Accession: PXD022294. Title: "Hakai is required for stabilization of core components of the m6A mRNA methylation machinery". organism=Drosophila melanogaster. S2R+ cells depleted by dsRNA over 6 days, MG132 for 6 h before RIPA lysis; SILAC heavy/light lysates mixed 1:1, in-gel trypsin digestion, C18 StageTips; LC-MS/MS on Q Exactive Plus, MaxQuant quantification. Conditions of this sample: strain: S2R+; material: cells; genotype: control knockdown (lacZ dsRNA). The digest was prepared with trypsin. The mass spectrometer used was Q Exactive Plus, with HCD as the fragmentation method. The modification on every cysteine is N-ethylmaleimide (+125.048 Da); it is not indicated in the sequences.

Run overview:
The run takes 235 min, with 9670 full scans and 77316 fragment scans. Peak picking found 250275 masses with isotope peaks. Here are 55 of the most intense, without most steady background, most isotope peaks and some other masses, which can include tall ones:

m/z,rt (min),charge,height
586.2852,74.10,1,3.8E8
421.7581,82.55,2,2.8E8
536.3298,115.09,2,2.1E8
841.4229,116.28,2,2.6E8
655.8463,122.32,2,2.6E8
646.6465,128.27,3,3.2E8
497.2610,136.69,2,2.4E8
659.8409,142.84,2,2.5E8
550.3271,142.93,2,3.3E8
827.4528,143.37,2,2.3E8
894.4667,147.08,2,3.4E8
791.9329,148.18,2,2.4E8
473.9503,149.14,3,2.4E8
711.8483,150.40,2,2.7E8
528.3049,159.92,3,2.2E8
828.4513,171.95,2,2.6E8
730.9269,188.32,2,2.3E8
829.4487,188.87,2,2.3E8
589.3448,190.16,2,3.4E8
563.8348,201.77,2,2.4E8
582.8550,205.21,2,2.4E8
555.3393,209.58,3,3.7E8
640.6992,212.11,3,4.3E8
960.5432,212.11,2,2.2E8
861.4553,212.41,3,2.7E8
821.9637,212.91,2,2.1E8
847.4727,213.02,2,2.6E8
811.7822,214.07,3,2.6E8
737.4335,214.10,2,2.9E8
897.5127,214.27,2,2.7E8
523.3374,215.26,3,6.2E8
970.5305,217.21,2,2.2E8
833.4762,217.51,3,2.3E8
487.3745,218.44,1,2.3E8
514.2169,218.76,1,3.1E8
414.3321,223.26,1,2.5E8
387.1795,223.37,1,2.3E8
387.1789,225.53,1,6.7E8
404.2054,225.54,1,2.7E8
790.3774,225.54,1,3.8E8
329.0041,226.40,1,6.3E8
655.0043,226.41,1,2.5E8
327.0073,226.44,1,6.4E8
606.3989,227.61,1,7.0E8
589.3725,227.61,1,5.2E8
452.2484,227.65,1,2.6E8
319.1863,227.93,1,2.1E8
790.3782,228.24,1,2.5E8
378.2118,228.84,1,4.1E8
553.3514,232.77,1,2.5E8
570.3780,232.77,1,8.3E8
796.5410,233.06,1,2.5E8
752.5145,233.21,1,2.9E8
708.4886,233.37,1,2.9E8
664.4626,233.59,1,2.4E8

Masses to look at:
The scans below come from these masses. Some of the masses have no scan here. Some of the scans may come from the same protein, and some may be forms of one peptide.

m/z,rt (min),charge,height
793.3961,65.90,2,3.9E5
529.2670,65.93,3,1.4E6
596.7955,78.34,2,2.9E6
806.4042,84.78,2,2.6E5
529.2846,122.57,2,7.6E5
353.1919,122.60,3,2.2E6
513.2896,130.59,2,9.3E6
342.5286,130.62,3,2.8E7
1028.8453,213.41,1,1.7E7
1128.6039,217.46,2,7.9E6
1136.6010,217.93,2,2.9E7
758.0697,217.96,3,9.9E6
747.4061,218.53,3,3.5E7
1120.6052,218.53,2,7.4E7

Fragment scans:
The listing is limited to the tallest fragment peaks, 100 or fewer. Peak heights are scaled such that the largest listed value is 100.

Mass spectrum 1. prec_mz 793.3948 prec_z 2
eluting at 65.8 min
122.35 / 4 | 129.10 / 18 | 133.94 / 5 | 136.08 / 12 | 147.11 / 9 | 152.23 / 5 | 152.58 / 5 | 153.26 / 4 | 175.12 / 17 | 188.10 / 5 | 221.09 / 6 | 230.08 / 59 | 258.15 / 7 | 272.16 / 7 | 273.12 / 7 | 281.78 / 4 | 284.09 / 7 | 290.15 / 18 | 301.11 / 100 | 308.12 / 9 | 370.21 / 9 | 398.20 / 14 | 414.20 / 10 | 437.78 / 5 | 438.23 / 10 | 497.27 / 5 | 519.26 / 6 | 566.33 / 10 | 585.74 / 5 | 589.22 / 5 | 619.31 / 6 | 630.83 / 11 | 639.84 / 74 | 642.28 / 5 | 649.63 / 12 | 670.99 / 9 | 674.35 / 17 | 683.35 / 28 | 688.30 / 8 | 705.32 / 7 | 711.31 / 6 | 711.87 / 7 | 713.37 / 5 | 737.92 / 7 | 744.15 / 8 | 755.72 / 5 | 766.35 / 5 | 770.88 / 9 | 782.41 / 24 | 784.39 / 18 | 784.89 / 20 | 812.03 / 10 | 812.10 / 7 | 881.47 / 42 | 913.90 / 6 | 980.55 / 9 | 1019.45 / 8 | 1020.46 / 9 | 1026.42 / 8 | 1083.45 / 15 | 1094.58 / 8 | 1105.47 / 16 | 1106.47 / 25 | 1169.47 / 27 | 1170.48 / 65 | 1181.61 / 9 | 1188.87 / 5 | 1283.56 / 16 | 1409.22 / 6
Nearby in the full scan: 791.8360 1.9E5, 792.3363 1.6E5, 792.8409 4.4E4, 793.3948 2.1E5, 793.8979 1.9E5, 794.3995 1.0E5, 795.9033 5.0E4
Top hit: YGSPSNVVSEKYQK
P(correct): 0.99
From: GH01576p (msk, Q86NK4)
Fragment annotation: 639.84 y11(2+), 881.47 y7, 683.35 y12(2+), 782.41 y6, 784.89 precursor-NH3(2+), 784.39 precursor-H2O(2+), 129.10 y1-H2O, 674.35 y12-H2O(2+), 398.20 internal-PSNV, 136.08 imm Y, 630.83 y11-H2O(2+), 438.23 y3, 566.33 y4, 1181.61 y10, 147.11 y1, 980.55 y8, 308.12 b3, 1020.46 b10, 1094.58 y9, 688.30 b7-NH3, 705.32 b7, 258.15 y2-NH3, 711.87 y13(2+), 221.09 b2, 589.22 b6-NH3, 497.27 internal-PSNVV
Probably mixed in: NDAISGGSDM(+15.99)TLDDR (2+, m/z 791.83): 175.12 y1, 230.08 b2, 290.15 y2, 301.11 b3, 414.20 b4, 619.31 y5, 1169.47 y11

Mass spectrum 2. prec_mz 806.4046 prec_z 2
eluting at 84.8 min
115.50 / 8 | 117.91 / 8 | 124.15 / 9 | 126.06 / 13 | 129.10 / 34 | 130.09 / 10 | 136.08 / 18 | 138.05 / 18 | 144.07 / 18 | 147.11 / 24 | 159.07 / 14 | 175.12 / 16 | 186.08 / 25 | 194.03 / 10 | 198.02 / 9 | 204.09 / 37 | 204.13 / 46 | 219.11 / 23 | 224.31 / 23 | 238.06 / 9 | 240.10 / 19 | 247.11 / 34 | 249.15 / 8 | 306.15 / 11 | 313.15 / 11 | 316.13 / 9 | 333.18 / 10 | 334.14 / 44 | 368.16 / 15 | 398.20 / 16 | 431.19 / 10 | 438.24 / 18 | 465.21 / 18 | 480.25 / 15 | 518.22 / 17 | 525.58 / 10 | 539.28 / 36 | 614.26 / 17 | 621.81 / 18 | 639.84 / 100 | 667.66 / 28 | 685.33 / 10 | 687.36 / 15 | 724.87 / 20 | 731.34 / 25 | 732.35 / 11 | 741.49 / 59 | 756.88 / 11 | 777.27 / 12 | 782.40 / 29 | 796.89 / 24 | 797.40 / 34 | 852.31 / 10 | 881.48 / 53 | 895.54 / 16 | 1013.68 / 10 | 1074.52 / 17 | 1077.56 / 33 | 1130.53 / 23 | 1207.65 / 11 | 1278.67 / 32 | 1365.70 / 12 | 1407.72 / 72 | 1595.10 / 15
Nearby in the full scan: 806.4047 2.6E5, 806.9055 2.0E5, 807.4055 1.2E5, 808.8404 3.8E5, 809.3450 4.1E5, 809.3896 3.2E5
Relative to scan 1, this peptide measures about 26.02 Da heavier. Recurring here: that scan's y1, y3, y6, y7 and y11(2+). Moved by the same mass: that scan's b2 to 247.11, b3 to 334.14, b7 to 731.34.
Top hit: (+26.02)-YGSPSNVVSEKYQK
P(correct): 0.75
From: GH01576p (msk, Q86NK4), if the peptide is right
Fragment annotation: 639.84 y11(2+), 881.48 y7, 334.14 b3, 539.28 y9-NH3(2+), 797.40 precursor-H2O(2+), 247.11 b2, 129.10 y1-H2O, 1077.56 y9-NH3, 1278.67 y11, 782.40 y6, 731.34 b7, 147.11 y1, 219.11 a2, 136.08 imm Y, 438.24 y3, 518.22 b5, 614.26 b6-H2O, 398.20 internal-PSNV, 1365.70 y12, 306.15 a3, 130.09 y1-NH3, 431.19 b4, 316.13 b3-H2O

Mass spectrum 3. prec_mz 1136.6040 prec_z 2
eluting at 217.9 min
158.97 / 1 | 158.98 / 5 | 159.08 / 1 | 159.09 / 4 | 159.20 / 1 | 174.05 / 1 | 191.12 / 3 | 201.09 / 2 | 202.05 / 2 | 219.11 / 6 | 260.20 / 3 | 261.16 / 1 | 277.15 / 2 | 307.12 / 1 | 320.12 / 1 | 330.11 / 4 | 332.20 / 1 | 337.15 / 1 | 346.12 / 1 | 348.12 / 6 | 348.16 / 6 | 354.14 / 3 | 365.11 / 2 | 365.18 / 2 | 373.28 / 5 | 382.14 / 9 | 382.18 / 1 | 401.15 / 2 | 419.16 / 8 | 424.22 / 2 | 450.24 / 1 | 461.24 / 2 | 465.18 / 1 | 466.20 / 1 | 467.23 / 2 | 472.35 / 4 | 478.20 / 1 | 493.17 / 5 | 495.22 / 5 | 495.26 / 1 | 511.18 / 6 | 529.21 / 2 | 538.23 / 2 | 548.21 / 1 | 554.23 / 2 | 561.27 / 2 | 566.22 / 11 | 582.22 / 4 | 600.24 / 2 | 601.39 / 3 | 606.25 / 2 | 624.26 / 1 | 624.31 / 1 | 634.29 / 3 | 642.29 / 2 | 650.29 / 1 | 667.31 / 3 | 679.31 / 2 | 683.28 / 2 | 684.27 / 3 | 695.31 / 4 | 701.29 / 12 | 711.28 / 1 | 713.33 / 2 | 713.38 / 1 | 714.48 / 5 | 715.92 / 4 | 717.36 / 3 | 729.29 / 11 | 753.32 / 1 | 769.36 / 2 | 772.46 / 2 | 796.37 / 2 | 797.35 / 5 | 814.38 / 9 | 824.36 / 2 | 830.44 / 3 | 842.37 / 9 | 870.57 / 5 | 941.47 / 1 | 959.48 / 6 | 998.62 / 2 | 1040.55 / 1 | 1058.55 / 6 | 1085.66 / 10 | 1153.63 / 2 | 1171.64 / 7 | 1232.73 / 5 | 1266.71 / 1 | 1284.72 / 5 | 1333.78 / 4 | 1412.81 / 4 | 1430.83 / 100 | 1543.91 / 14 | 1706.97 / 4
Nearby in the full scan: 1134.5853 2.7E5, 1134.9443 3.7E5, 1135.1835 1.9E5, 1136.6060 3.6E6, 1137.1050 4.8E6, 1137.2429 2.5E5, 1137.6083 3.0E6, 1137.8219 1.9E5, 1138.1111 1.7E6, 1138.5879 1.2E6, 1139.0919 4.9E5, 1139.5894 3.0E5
Top hit: FAEW(+31.99)YLPTFSQGVLEVLLK
P(correct): 0.90
From: GH01576p (msk, Q86NK4)
Fragment annotation: 1430.83 y13, 1543.91 y14, 701.29 a5, 729.29 b5, 566.22 b4, 1085.66 y10, 382.14 internal-W(+31.99)Y, 814.38 a6, 842.37 b6, 419.16 internal-AEW(+31.99), 348.12 internal-EW(+31.99), 511.18 internal-EW(+31.99)Y, 348.16 b3, 219.11 b2, 493.17 internal-EW(+31.99)Y-H2O, 495.22 internal-W(+31.99)YL, 714.48 y6, 870.57 y8, 373.28 y3, 1232.73 y11, 582.22 internal-AEW(+31.99)Y, 1706.97 y15, 715.92 y13(2+), 1333.78 y12, 159.09 imm W, 330.11 internal-EW(+31.99)-H2O, 1412.81 y13-H2O, 472.35 y4, 601.39 y5, 354.14 internal-W(+31.99)Y-CO, 260.20 y2, 191.12 a2, 998.62 y9, 201.09 internal-AE, 824.36 b6-H2O, 277.15 internal-YL, 561.27 internal-PTFSQ, 772.46 y14(2+), 538.23 a4, 401.15 internal-AEW(+31.99)-H2O, 711.28 b5-H2O, 548.21 b4-H2O, 320.12 internal-EW(+31.99)-CO

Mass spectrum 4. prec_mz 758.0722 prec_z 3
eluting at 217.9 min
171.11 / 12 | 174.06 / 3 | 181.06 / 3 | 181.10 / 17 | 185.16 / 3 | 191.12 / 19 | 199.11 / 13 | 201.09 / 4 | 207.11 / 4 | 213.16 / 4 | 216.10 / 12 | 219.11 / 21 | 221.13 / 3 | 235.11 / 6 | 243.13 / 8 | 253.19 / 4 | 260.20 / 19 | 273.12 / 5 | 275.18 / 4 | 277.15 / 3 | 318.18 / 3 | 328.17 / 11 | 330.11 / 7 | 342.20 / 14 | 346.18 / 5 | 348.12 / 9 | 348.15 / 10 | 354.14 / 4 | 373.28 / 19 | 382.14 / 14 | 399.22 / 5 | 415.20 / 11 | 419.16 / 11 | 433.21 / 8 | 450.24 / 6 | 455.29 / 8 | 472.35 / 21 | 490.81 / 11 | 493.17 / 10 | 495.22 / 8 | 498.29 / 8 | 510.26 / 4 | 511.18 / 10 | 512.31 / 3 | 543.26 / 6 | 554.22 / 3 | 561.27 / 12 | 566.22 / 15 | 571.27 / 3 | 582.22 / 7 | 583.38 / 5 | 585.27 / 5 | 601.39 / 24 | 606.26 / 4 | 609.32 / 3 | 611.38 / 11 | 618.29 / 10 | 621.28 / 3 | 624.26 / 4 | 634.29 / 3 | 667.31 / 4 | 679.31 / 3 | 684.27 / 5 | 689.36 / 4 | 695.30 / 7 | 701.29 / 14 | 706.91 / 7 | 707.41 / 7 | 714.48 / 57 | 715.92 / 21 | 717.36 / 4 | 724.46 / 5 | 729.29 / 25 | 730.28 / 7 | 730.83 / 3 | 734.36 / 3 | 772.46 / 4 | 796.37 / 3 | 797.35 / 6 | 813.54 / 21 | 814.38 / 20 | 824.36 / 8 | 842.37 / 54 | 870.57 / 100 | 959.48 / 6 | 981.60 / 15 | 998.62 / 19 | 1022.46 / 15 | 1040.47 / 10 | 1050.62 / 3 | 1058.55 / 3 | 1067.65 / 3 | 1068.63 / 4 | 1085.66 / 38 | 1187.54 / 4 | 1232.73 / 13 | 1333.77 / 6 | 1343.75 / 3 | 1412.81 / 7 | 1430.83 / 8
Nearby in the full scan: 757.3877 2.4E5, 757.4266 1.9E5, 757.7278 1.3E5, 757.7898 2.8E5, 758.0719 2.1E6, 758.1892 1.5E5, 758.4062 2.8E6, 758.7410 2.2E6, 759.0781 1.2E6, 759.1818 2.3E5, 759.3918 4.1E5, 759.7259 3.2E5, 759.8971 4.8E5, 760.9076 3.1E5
Same neutral mass as scan 3, at another charge and at about the same time. The peaks in common include scan 3's y8, y9, y10, y11, y12, y13, y13(2+) and y14(2+).
Top hit: FAEW(+31.99)YLPTFSQGVLEVLLK
P(correct): 0.90
From: GH01576p (msk, Q86NK4)
Fragment annotation: 870.57 y8, 714.48 y6, 842.37 b6, 1085.66 y10, 729.29 b5, 601.39 y5, 715.92 y13(2+), 813.54 y7, 472.35 y4, 219.11 b2, 814.38 a6, 998.62 y9, 373.28 y3, 191.12 a2, 260.20 y2, 181.10 internal-PT-H2O, 981.60 y9-NH3, 1022.46 b8-H2O, 566.22 b4, 382.14 internal-W(+31.99)Y, 701.29 a5, 342.20 internal-VLE, 1232.73 y11, 199.11 internal-PT, 216.10 internal-SQ, 561.27 internal-PTFSQ, 171.11 internal-PT-CO, 490.81 y9-H2O(2+), 328.17 internal-PTF-H2O, 419.16 internal-AEW(+31.99), 511.18 internal-EW(+31.99)Y, 493.17 internal-EW(+31.99)Y-H2O, 618.29 internal-PTFSQG, 348.15 b3, 1040.47 b8, 348.12 internal-EW(+31.99), 243.13 internal-LE, 824.36 b6-H2O, 455.29 internal-LEVL, 495.22 internal-W(+31.99)YL, 433.21 internal-PTFS, 1430.83 y13, 330.11 internal-EW(+31.99)-H2O, 1412.81 y13-H2O, 706.91 y13-H2O(2+), 707.41 y13-NH3(2+), 582.22 internal-AEW(+31.99)Y, 235.11 internal-FS, 1333.77 y12, 273.12 internal-SQG, 399.22 internal-GVLE, 346.18 internal-PTF, 583.38 y5-H2O, 354.14 internal-W(+31.99)Y-CO, 201.09 internal-AE, 213.16 internal-VL, 207.11 internal-FS-CO, 1187.54 b9, 1068.63 y10-NH3, 772.46 y14(2+), 277.15 internal-YL, 1067.65 y10-H2O, 185.16 internal-VL-CO

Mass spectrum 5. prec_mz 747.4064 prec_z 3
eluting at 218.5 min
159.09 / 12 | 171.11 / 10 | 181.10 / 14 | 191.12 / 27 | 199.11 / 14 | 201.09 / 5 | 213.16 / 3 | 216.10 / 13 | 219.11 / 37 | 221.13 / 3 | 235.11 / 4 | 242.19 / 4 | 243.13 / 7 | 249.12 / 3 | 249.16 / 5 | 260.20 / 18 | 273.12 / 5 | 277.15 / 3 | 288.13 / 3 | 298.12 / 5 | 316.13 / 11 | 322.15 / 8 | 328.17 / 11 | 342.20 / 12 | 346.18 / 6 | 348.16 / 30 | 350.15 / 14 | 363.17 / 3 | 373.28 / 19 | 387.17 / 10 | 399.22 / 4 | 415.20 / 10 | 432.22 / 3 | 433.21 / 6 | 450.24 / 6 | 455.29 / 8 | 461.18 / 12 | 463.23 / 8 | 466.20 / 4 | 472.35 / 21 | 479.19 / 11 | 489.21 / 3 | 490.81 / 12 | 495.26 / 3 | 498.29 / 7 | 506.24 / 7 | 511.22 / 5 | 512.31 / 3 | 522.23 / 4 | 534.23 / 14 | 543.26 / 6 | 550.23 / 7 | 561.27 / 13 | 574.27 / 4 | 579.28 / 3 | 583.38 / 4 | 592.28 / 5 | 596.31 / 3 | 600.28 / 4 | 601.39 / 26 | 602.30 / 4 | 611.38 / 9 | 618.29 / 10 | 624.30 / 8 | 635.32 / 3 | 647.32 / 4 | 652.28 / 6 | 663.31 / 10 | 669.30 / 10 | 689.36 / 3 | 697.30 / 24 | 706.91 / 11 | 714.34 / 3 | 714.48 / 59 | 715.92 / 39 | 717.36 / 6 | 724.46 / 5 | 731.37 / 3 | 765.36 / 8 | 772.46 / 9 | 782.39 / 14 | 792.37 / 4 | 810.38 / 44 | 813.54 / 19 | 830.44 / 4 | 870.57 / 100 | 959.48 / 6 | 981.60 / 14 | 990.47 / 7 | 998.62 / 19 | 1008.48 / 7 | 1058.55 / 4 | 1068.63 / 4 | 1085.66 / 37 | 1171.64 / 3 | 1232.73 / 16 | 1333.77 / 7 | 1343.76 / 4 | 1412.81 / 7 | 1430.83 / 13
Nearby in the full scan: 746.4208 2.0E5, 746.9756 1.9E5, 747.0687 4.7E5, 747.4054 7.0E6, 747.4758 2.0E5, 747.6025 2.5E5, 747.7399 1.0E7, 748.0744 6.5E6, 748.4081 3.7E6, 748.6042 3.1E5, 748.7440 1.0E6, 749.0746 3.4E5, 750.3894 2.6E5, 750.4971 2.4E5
Compared with scan 3, the neutral mass is about 32.00 Da lighter. The peaks in common include scan 3's y8, y9, y10, y11, y12, y13, y13(2+) and y14(2+). Shifted by that mass: scan 3's b4 to 534.23, b5 to 697.30, b6 to 810.38.
Top hit: FAEWYLPTFSQGVLEVLLK
P(correct): 0.99
From: GH01576p (msk, Q86NK4)
Fragment annotation: 870.57 y8, 714.48 y6, 810.38 b6, 715.92 y13(2+), 1085.66 y10, 219.11 b2, 348.16 b3, 191.12 a2, 601.39 y5, 697.30 b5, 472.35 y4, 813.54 y7, 373.28 y3, 998.62 y9, 260.20 y2, 1232.73 y11, 181.10 internal-PT-H2O, 534.23 b4, 199.11 internal-PT, 782.39 a6, 350.15 internal-WY, 981.60 y9-NH3, 216.10 internal-SQ, 1430.83 y13, 561.27 internal-PTFSQ, 159.09 imm W, 342.20 internal-VLE, 461.18 internal-EWY-H2O, 490.81 y9-H2O(2+), 316.13 internal-EW, 706.91 y13-H2O(2+), 328.17 internal-PTF-H2O, 479.19 internal-EWY, 669.30 a5, 387.17 internal-AEW, 618.29 internal-PTFSQG, 171.11 internal-PT-CO, 772.46 y14(2+), 322.15 internal-WY-CO, 463.23 internal-WYL, 455.29 internal-LEVL, 990.47 b8-H2O, 506.24 a4, 550.23 internal-AEWY, 1008.48 b8, 1333.77 y12, 243.13 internal-LE, 1412.81 y13-H2O, 346.18 internal-PTF, 433.21 internal-PTFS, 298.12 internal-EW-H2O, 201.09 internal-AE, 249.16 internal-YL-CO, 273.12 internal-SQG, 592.28 internal-EWYL, 399.22 internal-GVLE, 583.38 y5-H2O, 792.37 b6-H2O, 1068.63 y10-NH3, 235.11 internal-FS, 242.19 y2-H2O, 288.13 internal-EW-CO, 277.15 internal-YL, 221.13 internal-TF-CO, 213.16 internal-VL, 363.17 internal-FSQ, 249.12 internal-TF

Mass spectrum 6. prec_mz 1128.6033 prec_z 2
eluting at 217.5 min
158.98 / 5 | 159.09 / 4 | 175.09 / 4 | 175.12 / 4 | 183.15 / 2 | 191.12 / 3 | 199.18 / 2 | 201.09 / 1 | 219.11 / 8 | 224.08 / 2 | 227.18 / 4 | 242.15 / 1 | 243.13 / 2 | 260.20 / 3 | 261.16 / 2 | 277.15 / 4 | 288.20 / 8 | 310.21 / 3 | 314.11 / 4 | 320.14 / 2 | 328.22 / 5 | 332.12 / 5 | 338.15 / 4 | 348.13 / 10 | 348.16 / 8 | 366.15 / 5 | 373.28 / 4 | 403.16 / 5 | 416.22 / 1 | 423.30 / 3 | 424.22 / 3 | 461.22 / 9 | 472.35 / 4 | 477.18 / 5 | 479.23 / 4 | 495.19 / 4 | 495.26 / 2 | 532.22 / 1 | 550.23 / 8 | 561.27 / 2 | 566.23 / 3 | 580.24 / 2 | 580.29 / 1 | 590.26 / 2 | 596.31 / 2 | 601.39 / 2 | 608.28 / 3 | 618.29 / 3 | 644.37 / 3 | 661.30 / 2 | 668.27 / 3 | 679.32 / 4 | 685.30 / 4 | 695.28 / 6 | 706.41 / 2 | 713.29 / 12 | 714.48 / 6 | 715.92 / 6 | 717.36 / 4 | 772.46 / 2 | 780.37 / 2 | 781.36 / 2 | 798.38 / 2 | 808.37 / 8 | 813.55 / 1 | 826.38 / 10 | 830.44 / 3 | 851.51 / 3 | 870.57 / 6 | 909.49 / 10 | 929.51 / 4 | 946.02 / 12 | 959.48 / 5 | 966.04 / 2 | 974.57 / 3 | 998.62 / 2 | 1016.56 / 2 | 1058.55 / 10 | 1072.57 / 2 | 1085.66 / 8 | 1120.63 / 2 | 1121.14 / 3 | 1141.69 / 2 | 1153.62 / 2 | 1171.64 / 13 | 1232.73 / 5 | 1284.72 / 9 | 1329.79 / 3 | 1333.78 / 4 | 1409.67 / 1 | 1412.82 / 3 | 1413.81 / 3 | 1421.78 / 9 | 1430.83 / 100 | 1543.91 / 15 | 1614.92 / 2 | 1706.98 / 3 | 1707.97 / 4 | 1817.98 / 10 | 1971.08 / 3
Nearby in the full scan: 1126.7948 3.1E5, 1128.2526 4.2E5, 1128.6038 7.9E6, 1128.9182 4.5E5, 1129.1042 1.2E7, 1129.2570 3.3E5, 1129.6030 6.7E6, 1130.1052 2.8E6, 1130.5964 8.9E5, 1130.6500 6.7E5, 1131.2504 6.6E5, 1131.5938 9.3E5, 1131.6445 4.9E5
Compared with scan 5, the neutral mass is about 15.99 Da heavier. The peaks in common include that scan's y8, y9, y10, y11, y12, y13, y13(2+) and y14(2+). Moved by the same mass: scan 5's b4 to 550.23, b5 to 713.29, b6 to 826.38.
Top hit: FAEW(+15.99)YLPTFSQGVLEVLLK
P(correct): 0.90
From: GH01576p (msk, Q86NK4)
Fragment annotation: 1430.83 y13, 1543.91 y14, 713.29 b5, 946.02 y16-H2O(2+), 826.38 b6, 219.11 b2, 808.37 b6-H2O, 1085.66 y10, 348.16 b3, 550.23 b4, 715.92 y13(2+), 695.28 b5-H2O, 714.48 y6, 870.57 y8, 1232.73 y11, 366.15 internal-W(+15.99)Y, 403.16 internal-AEW(+15.99), 332.12 internal-EW(+15.99), 477.18 internal-EW(+15.99)Y-H2O, 314.11 internal-EW(+15.99)-H2O, 159.09 imm W, 472.35 y4, 479.23 internal-W(+15.99)YL, 685.30 a5, 495.19 internal-EW(+15.99)Y, 1707.97 y15 isotope, 277.15 internal-YL, 373.28 y3, 338.15 internal-W(+15.99)Y-CO, 1333.78 y12, 227.18 internal-LL, 566.23 internal-AEW(+15.99)Y, 1706.98 y15, 1413.81 y13-H2O isotope, 260.20 y2, 618.29 internal-PTFSQG, 191.12 a2, 1412.82 y13-H2O, 772.46 y14(2+), 798.38 a6, 998.62 y9, 199.18 internal-LL-CO, 561.27 internal-PTFSQ, 243.13 internal-LE, 601.39 y5, 201.09 internal-AE, 532.22 b4-H2O, 813.55 y7

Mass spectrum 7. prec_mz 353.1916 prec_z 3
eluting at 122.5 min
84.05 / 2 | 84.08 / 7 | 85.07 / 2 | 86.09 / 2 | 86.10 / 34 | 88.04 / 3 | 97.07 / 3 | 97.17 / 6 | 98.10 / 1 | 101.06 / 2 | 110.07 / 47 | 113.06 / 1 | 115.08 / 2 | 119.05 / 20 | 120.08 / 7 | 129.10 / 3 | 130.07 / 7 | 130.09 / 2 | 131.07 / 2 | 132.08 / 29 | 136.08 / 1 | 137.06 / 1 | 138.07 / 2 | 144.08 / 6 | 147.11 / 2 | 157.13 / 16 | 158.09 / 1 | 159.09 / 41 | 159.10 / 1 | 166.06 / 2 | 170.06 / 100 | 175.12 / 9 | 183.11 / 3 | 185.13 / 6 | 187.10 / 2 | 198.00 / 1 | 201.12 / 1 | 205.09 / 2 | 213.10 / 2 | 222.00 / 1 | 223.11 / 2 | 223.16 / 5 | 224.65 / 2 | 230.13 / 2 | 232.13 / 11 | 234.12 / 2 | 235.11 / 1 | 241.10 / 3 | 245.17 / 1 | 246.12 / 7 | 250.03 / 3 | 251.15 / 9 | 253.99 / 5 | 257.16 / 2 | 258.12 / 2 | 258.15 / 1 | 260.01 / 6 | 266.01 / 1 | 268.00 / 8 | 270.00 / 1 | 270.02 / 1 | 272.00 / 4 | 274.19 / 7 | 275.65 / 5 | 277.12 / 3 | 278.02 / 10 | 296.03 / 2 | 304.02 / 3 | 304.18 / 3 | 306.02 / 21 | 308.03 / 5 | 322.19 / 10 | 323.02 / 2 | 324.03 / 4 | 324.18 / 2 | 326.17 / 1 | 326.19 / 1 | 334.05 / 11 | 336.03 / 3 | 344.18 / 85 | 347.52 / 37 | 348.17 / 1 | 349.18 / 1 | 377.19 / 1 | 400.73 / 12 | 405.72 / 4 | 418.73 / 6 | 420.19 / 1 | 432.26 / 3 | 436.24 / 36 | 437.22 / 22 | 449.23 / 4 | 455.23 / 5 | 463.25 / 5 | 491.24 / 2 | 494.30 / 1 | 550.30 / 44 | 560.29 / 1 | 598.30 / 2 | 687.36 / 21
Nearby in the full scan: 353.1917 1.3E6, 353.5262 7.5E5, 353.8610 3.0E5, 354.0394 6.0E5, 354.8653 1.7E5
Top hit: WALHIM(+31.99)VR
P(correct): 0.90
From: GH01576p (msk, Q86NK4)
Fragment annotation: 344.18 y5(2+), 110.07 imm H, 550.30 y4, 159.09 imm W, 347.52 precursor-NH3(3+), 436.24 y7(2+), 86.10 imm L/I, 437.22 y3, 687.36 y5, 157.13 internal-AL-CO, 400.73 y6(2+), 322.19 internal-ALH, 175.12 y1, 251.15 internal-LH, 274.19 y2, 185.13 internal-AL, 223.16 internal-LH-CO, 275.65 y4(2+), 277.12 internal-IM(+31.99), 230.13 a2, 257.16 y2-NH3, 258.12 b2, 420.19 y3-NH3, 158.09 y1-NH3

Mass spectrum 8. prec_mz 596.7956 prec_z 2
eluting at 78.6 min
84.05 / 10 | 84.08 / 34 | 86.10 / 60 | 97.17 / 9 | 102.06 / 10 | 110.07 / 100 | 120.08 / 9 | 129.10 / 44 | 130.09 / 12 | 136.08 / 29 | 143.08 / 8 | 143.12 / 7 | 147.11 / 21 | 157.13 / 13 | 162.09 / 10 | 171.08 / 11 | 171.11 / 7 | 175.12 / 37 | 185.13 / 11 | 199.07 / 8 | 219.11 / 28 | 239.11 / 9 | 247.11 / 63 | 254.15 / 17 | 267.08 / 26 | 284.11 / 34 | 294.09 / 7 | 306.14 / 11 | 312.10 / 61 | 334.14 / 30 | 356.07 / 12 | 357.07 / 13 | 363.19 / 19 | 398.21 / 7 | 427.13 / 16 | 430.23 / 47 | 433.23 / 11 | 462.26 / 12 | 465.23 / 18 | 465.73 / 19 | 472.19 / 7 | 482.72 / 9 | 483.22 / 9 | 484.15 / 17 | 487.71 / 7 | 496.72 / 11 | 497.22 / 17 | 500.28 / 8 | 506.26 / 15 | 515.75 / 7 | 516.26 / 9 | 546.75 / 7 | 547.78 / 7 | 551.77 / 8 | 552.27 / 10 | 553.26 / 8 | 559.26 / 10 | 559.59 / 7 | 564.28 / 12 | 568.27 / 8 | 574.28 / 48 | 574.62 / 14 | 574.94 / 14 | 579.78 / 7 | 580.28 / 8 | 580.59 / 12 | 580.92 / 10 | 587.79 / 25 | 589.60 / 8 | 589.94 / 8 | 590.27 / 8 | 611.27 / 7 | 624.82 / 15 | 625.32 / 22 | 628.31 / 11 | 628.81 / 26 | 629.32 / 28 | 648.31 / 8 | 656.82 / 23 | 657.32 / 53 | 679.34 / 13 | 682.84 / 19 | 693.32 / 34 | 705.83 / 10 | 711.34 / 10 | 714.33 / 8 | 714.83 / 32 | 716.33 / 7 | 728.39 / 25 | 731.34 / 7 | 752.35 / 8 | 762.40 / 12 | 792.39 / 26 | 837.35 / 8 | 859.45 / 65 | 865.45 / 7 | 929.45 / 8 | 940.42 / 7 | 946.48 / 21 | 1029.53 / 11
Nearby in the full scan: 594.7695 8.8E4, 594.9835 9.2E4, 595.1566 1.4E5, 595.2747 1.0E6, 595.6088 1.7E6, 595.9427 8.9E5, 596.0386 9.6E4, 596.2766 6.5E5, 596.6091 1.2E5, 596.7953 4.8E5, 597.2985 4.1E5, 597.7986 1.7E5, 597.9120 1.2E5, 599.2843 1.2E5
Top hit: (+26.02)-YGSPSNVVSEK
P(correct): 0.70
From: GH01576p (msk, Q86NK4), if the peptide is right
Fragment annotation: 859.45 y8, 247.11 b2, 430.23 y8(2+), 129.10 y1-H2O, 84.08 imm K-NH3, 334.14 b3, 136.08 imm Y, 219.11 a2, 587.79 precursor-H2O(2+), 147.11 y1, 946.48 y9, 465.73 y9-NH3(2+) isotope, 363.19 y3, 465.23 y9-NH3(2+), 130.09 y1-NH3, 762.40 y7, 462.26 y4, 306.14 a3, 84.05 imm E-H2O, 162.09 a1, 102.06 imm E, 929.45 y9-NH3, 398.21 internal-PSNV, 731.34 b7

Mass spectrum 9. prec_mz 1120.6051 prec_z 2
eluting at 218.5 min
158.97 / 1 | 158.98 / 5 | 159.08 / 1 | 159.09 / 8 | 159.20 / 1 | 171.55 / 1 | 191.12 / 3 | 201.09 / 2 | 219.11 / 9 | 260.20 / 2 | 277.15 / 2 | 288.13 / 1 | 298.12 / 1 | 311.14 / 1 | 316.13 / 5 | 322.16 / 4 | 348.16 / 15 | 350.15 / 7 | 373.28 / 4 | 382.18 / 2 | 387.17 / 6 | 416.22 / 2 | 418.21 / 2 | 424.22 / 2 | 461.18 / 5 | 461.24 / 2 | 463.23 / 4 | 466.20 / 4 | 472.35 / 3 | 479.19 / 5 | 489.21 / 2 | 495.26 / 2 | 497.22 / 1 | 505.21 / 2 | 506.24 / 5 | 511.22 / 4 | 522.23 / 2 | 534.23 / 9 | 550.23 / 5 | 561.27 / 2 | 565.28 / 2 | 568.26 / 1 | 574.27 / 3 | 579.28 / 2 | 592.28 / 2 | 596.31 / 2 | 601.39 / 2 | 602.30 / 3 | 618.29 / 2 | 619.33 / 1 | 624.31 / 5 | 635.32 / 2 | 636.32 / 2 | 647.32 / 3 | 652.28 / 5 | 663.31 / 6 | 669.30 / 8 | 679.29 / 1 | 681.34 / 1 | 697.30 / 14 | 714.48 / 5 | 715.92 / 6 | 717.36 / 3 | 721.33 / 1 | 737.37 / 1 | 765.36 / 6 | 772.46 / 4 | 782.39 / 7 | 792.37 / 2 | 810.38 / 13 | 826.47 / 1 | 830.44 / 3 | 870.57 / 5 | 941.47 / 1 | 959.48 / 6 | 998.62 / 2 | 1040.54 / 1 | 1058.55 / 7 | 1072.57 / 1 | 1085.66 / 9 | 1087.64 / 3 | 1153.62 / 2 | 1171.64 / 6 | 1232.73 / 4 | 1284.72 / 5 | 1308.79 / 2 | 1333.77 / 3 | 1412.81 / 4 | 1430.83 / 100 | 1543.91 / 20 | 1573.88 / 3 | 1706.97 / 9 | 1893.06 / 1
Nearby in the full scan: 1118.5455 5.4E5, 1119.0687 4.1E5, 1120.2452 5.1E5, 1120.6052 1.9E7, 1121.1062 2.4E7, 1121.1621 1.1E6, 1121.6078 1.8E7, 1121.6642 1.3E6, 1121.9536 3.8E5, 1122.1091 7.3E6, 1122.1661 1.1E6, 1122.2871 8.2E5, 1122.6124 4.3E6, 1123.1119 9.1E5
The same neutral mass as scan 5, in a different charge state and at about the same time. The peaks in common include scan 5's y8, y9, y10, y11, y12, y13, y13(2+) and y14(2+).
Top hit: FAEWYLPTFSQGVLEVLLK
P(correct): 0.99
From: GH01576p (msk, Q86NK4)
Fragment annotation: 1430.83 y13, 1543.91 y14, 348.16 b3, 697.30 b5, 810.38 b6, 534.23 b4, 1706.97 y15, 1085.66 y10, 219.11 b2, 159.09 imm W, 669.30 a5, 350.15 internal-WY, 782.39 a6, 715.92 y13(2+), 387.17 internal-AEW, 870.57 y8, 550.23 internal-AEWY, 316.13 internal-EW, 714.48 y6, 479.19 internal-EWY, 506.24 a4, 461.18 internal-EWY-H2O, 322.16 internal-WY-CO, 772.46 y14(2+), 373.28 y3, 463.23 internal-WYL, 1232.73 y11, 1412.81 y13-H2O, 1333.77 y12, 191.12 a2, 472.35 y4, 601.39 y5, 260.20 y2, 561.27 internal-PTFSQ, 998.62 y9, 277.15 internal-YL, 618.29 internal-PTFSQG, 792.37 b6-H2O, 201.09 internal-AE, 592.28 internal-EWYL, 298.12 internal-EW-H2O, 679.29 b5-H2O, 288.13 internal-EW-CO, 1893.06 y16

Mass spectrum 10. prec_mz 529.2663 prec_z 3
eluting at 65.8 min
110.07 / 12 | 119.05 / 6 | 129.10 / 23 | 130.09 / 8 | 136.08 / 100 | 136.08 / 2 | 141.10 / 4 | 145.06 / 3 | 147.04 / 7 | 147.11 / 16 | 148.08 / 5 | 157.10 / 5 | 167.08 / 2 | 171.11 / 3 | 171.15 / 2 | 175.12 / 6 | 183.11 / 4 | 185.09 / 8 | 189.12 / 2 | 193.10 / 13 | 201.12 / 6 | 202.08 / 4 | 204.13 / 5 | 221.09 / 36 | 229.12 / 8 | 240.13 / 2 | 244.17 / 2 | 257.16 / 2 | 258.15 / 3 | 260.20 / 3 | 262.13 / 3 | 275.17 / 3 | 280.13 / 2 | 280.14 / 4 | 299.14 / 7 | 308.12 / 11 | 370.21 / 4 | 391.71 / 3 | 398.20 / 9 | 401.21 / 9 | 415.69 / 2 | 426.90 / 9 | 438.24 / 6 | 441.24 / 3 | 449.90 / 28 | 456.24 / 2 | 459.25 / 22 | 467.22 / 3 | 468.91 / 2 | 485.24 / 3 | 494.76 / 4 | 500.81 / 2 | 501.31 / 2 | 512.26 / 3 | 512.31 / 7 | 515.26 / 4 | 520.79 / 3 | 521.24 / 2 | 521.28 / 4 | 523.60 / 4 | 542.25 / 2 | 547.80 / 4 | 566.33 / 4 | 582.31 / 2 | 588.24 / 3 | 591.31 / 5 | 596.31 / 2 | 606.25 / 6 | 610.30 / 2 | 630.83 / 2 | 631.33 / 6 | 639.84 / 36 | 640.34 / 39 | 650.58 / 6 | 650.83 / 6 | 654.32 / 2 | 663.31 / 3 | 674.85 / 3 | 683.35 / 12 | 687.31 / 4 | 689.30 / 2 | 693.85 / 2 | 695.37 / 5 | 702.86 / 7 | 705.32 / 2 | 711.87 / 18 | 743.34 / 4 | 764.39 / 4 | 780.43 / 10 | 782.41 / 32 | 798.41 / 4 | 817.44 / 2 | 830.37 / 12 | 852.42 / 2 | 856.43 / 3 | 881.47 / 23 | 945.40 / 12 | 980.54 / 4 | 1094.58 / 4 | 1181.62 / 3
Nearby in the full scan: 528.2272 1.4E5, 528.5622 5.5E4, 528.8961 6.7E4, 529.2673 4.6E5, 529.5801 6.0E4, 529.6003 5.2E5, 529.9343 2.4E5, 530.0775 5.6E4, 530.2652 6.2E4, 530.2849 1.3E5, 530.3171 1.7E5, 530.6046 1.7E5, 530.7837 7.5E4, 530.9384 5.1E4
Same neutral mass as scan 1, in a different charge state and at about the same time. Recurring here: scan 1's y6, y7, y8, y9, y10, y11(2+), y12(2+) and y13(2+).
Top hit: YGSPSNVVSEKYQK
P(correct): 0.99
From: GH01576p (msk, Q86NK4)
Fragment annotation: 136.08 imm Y, 640.34 y11(2+) isotope, 221.09 b2, 639.84 y11(2+), 782.41 y6, 129.10 y1-H2O, 881.47 y7, 711.87 y13(2+), 147.11 y1, 193.10 a2, 683.35 y12(2+), 308.12 b3, 426.90 y11(3+), 398.20 internal-PSNV, 130.09 y1-NH3, 185.09 internal-SP, 702.86 y13-H2O(2+), 299.14 internal-PSN, 631.33 y11-NH3(2+), 438.24 y3, 606.25 b6, 157.10 internal-SP-CO, 695.37 y5, 591.31 y10(2+), 980.54 y8, 566.33 y4, 547.80 y9(2+), 687.31 b7-H2O, 1094.58 y9, 523.60 precursor-NH3(3+), 202.08 internal-SN, 764.39 y6-H2O, 275.17 y2, 145.06 internal-GS, 391.71 y6(2+), 258.15 y2-NH3, 588.24 b6-H2O, 674.85 y12-NH3(2+), 1181.62 y10, 441.24 y7(2+), 280.13 a3, 167.08 internal-SP-H2O, 582.31 y10-H2O(2+), 705.32 b7, 257.16 y2-H2O, 630.83 y11-H2O(2+)

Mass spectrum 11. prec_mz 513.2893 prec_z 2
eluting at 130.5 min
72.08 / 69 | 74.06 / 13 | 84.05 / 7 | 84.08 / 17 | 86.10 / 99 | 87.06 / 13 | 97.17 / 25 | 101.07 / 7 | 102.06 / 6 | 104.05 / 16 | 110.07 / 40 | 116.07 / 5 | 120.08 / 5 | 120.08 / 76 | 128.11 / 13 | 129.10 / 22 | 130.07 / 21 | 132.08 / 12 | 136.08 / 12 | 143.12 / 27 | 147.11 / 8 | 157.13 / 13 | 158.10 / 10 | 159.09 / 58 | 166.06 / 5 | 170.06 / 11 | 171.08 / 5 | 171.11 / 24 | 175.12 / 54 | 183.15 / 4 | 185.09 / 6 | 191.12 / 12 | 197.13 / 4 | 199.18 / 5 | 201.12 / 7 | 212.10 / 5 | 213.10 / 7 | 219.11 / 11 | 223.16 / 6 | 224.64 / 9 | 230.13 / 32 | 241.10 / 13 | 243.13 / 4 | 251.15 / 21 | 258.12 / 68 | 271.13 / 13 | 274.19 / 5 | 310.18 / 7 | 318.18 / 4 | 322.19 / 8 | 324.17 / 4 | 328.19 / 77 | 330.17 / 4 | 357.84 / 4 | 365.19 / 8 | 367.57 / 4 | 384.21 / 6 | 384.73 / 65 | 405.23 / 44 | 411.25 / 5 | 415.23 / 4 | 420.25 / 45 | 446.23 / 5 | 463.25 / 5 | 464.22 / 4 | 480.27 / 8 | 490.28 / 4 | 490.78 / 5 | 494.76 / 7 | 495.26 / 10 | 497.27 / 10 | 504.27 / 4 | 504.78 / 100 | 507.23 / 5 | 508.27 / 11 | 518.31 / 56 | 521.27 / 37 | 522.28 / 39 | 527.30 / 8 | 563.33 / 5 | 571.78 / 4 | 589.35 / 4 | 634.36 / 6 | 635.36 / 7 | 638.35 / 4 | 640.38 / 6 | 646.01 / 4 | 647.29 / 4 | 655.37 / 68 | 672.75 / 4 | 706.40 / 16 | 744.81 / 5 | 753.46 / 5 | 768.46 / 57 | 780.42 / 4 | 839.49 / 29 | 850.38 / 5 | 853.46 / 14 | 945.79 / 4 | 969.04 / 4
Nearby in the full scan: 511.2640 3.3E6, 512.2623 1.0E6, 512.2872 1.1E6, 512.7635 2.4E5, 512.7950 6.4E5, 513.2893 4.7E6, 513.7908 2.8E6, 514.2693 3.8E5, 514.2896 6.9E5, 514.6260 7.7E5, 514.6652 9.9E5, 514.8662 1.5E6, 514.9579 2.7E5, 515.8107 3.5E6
Relative to scan 7, the neutral mass is about 31.99 Da lighter. Recurring here: that scan's b2, y1 and y2. Moved by the same mass, divided by the ion's charge: scan 7's y3 to 405.23, y4 to 518.31, y5 to 655.37, y5(2+) to 328.19, y6(2+) to 384.73.
Top hit: WALHIMVR
P(correct): 0.99
From: GH01576p (msk, Q86NK4)
Fragment annotation: 504.78 precursor-NH3(2+), 86.10 imm L/I, 328.19 y5(2+), 72.08 imm V, 258.12 b2, 655.37 y5, 384.73 y6(2+), 159.09 imm W, 768.46 y6, 518.31 y4, 175.12 y1, 420.25 y7(2+), 405.23 y3, 110.07 imm H, 230.13 a2, 839.49 y7, 251.15 internal-LH, 104.05 imm M, 508.27 b4, 322.19 internal-ALH, 480.27 a4, 223.16 internal-LH-CO, 274.19 y2

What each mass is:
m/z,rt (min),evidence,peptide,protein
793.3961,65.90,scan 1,YGSPSNVVSEKYQK,msk
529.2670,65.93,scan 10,YGSPSNVVSEKYQK,msk
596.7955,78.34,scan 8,(+26.02)-YGSPSNVVSEK (uncertain),"msk, if the peptide is right"
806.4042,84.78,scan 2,(+26.02)-YGSPSNVVSEKYQK (uncertain),"msk, if the peptide is right"
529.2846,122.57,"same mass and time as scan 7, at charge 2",WALHIM(+31.99)VR,msk
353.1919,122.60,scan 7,WALHIM(+31.99)VR,msk
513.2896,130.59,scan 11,WALHIMVR,msk
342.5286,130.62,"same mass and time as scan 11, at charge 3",WALHIMVR,msk
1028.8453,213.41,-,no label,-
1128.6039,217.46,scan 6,FAEW(+15.99)YLPTFSQGVLEVLLK,msk
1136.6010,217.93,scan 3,FAEW(+31.99)YLPTFSQGVLEVLLK,msk
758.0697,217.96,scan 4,FAEW(+31.99)YLPTFSQGVLEVLLK,msk
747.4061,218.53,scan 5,FAEWYLPTFSQGVLEVLLK,msk
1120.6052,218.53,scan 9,FAEWYLPTFSQGVLEVLLK,msk

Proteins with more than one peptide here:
- Scans 1, 3, 4, 5, 6, 7, 9, 10 and 11: 3 peptides of GH01576p (msk, Q86NK4). These scans cover residues 264-271 and 276-308 of its 1049 residues. Scans 2 and 8 may belong here too.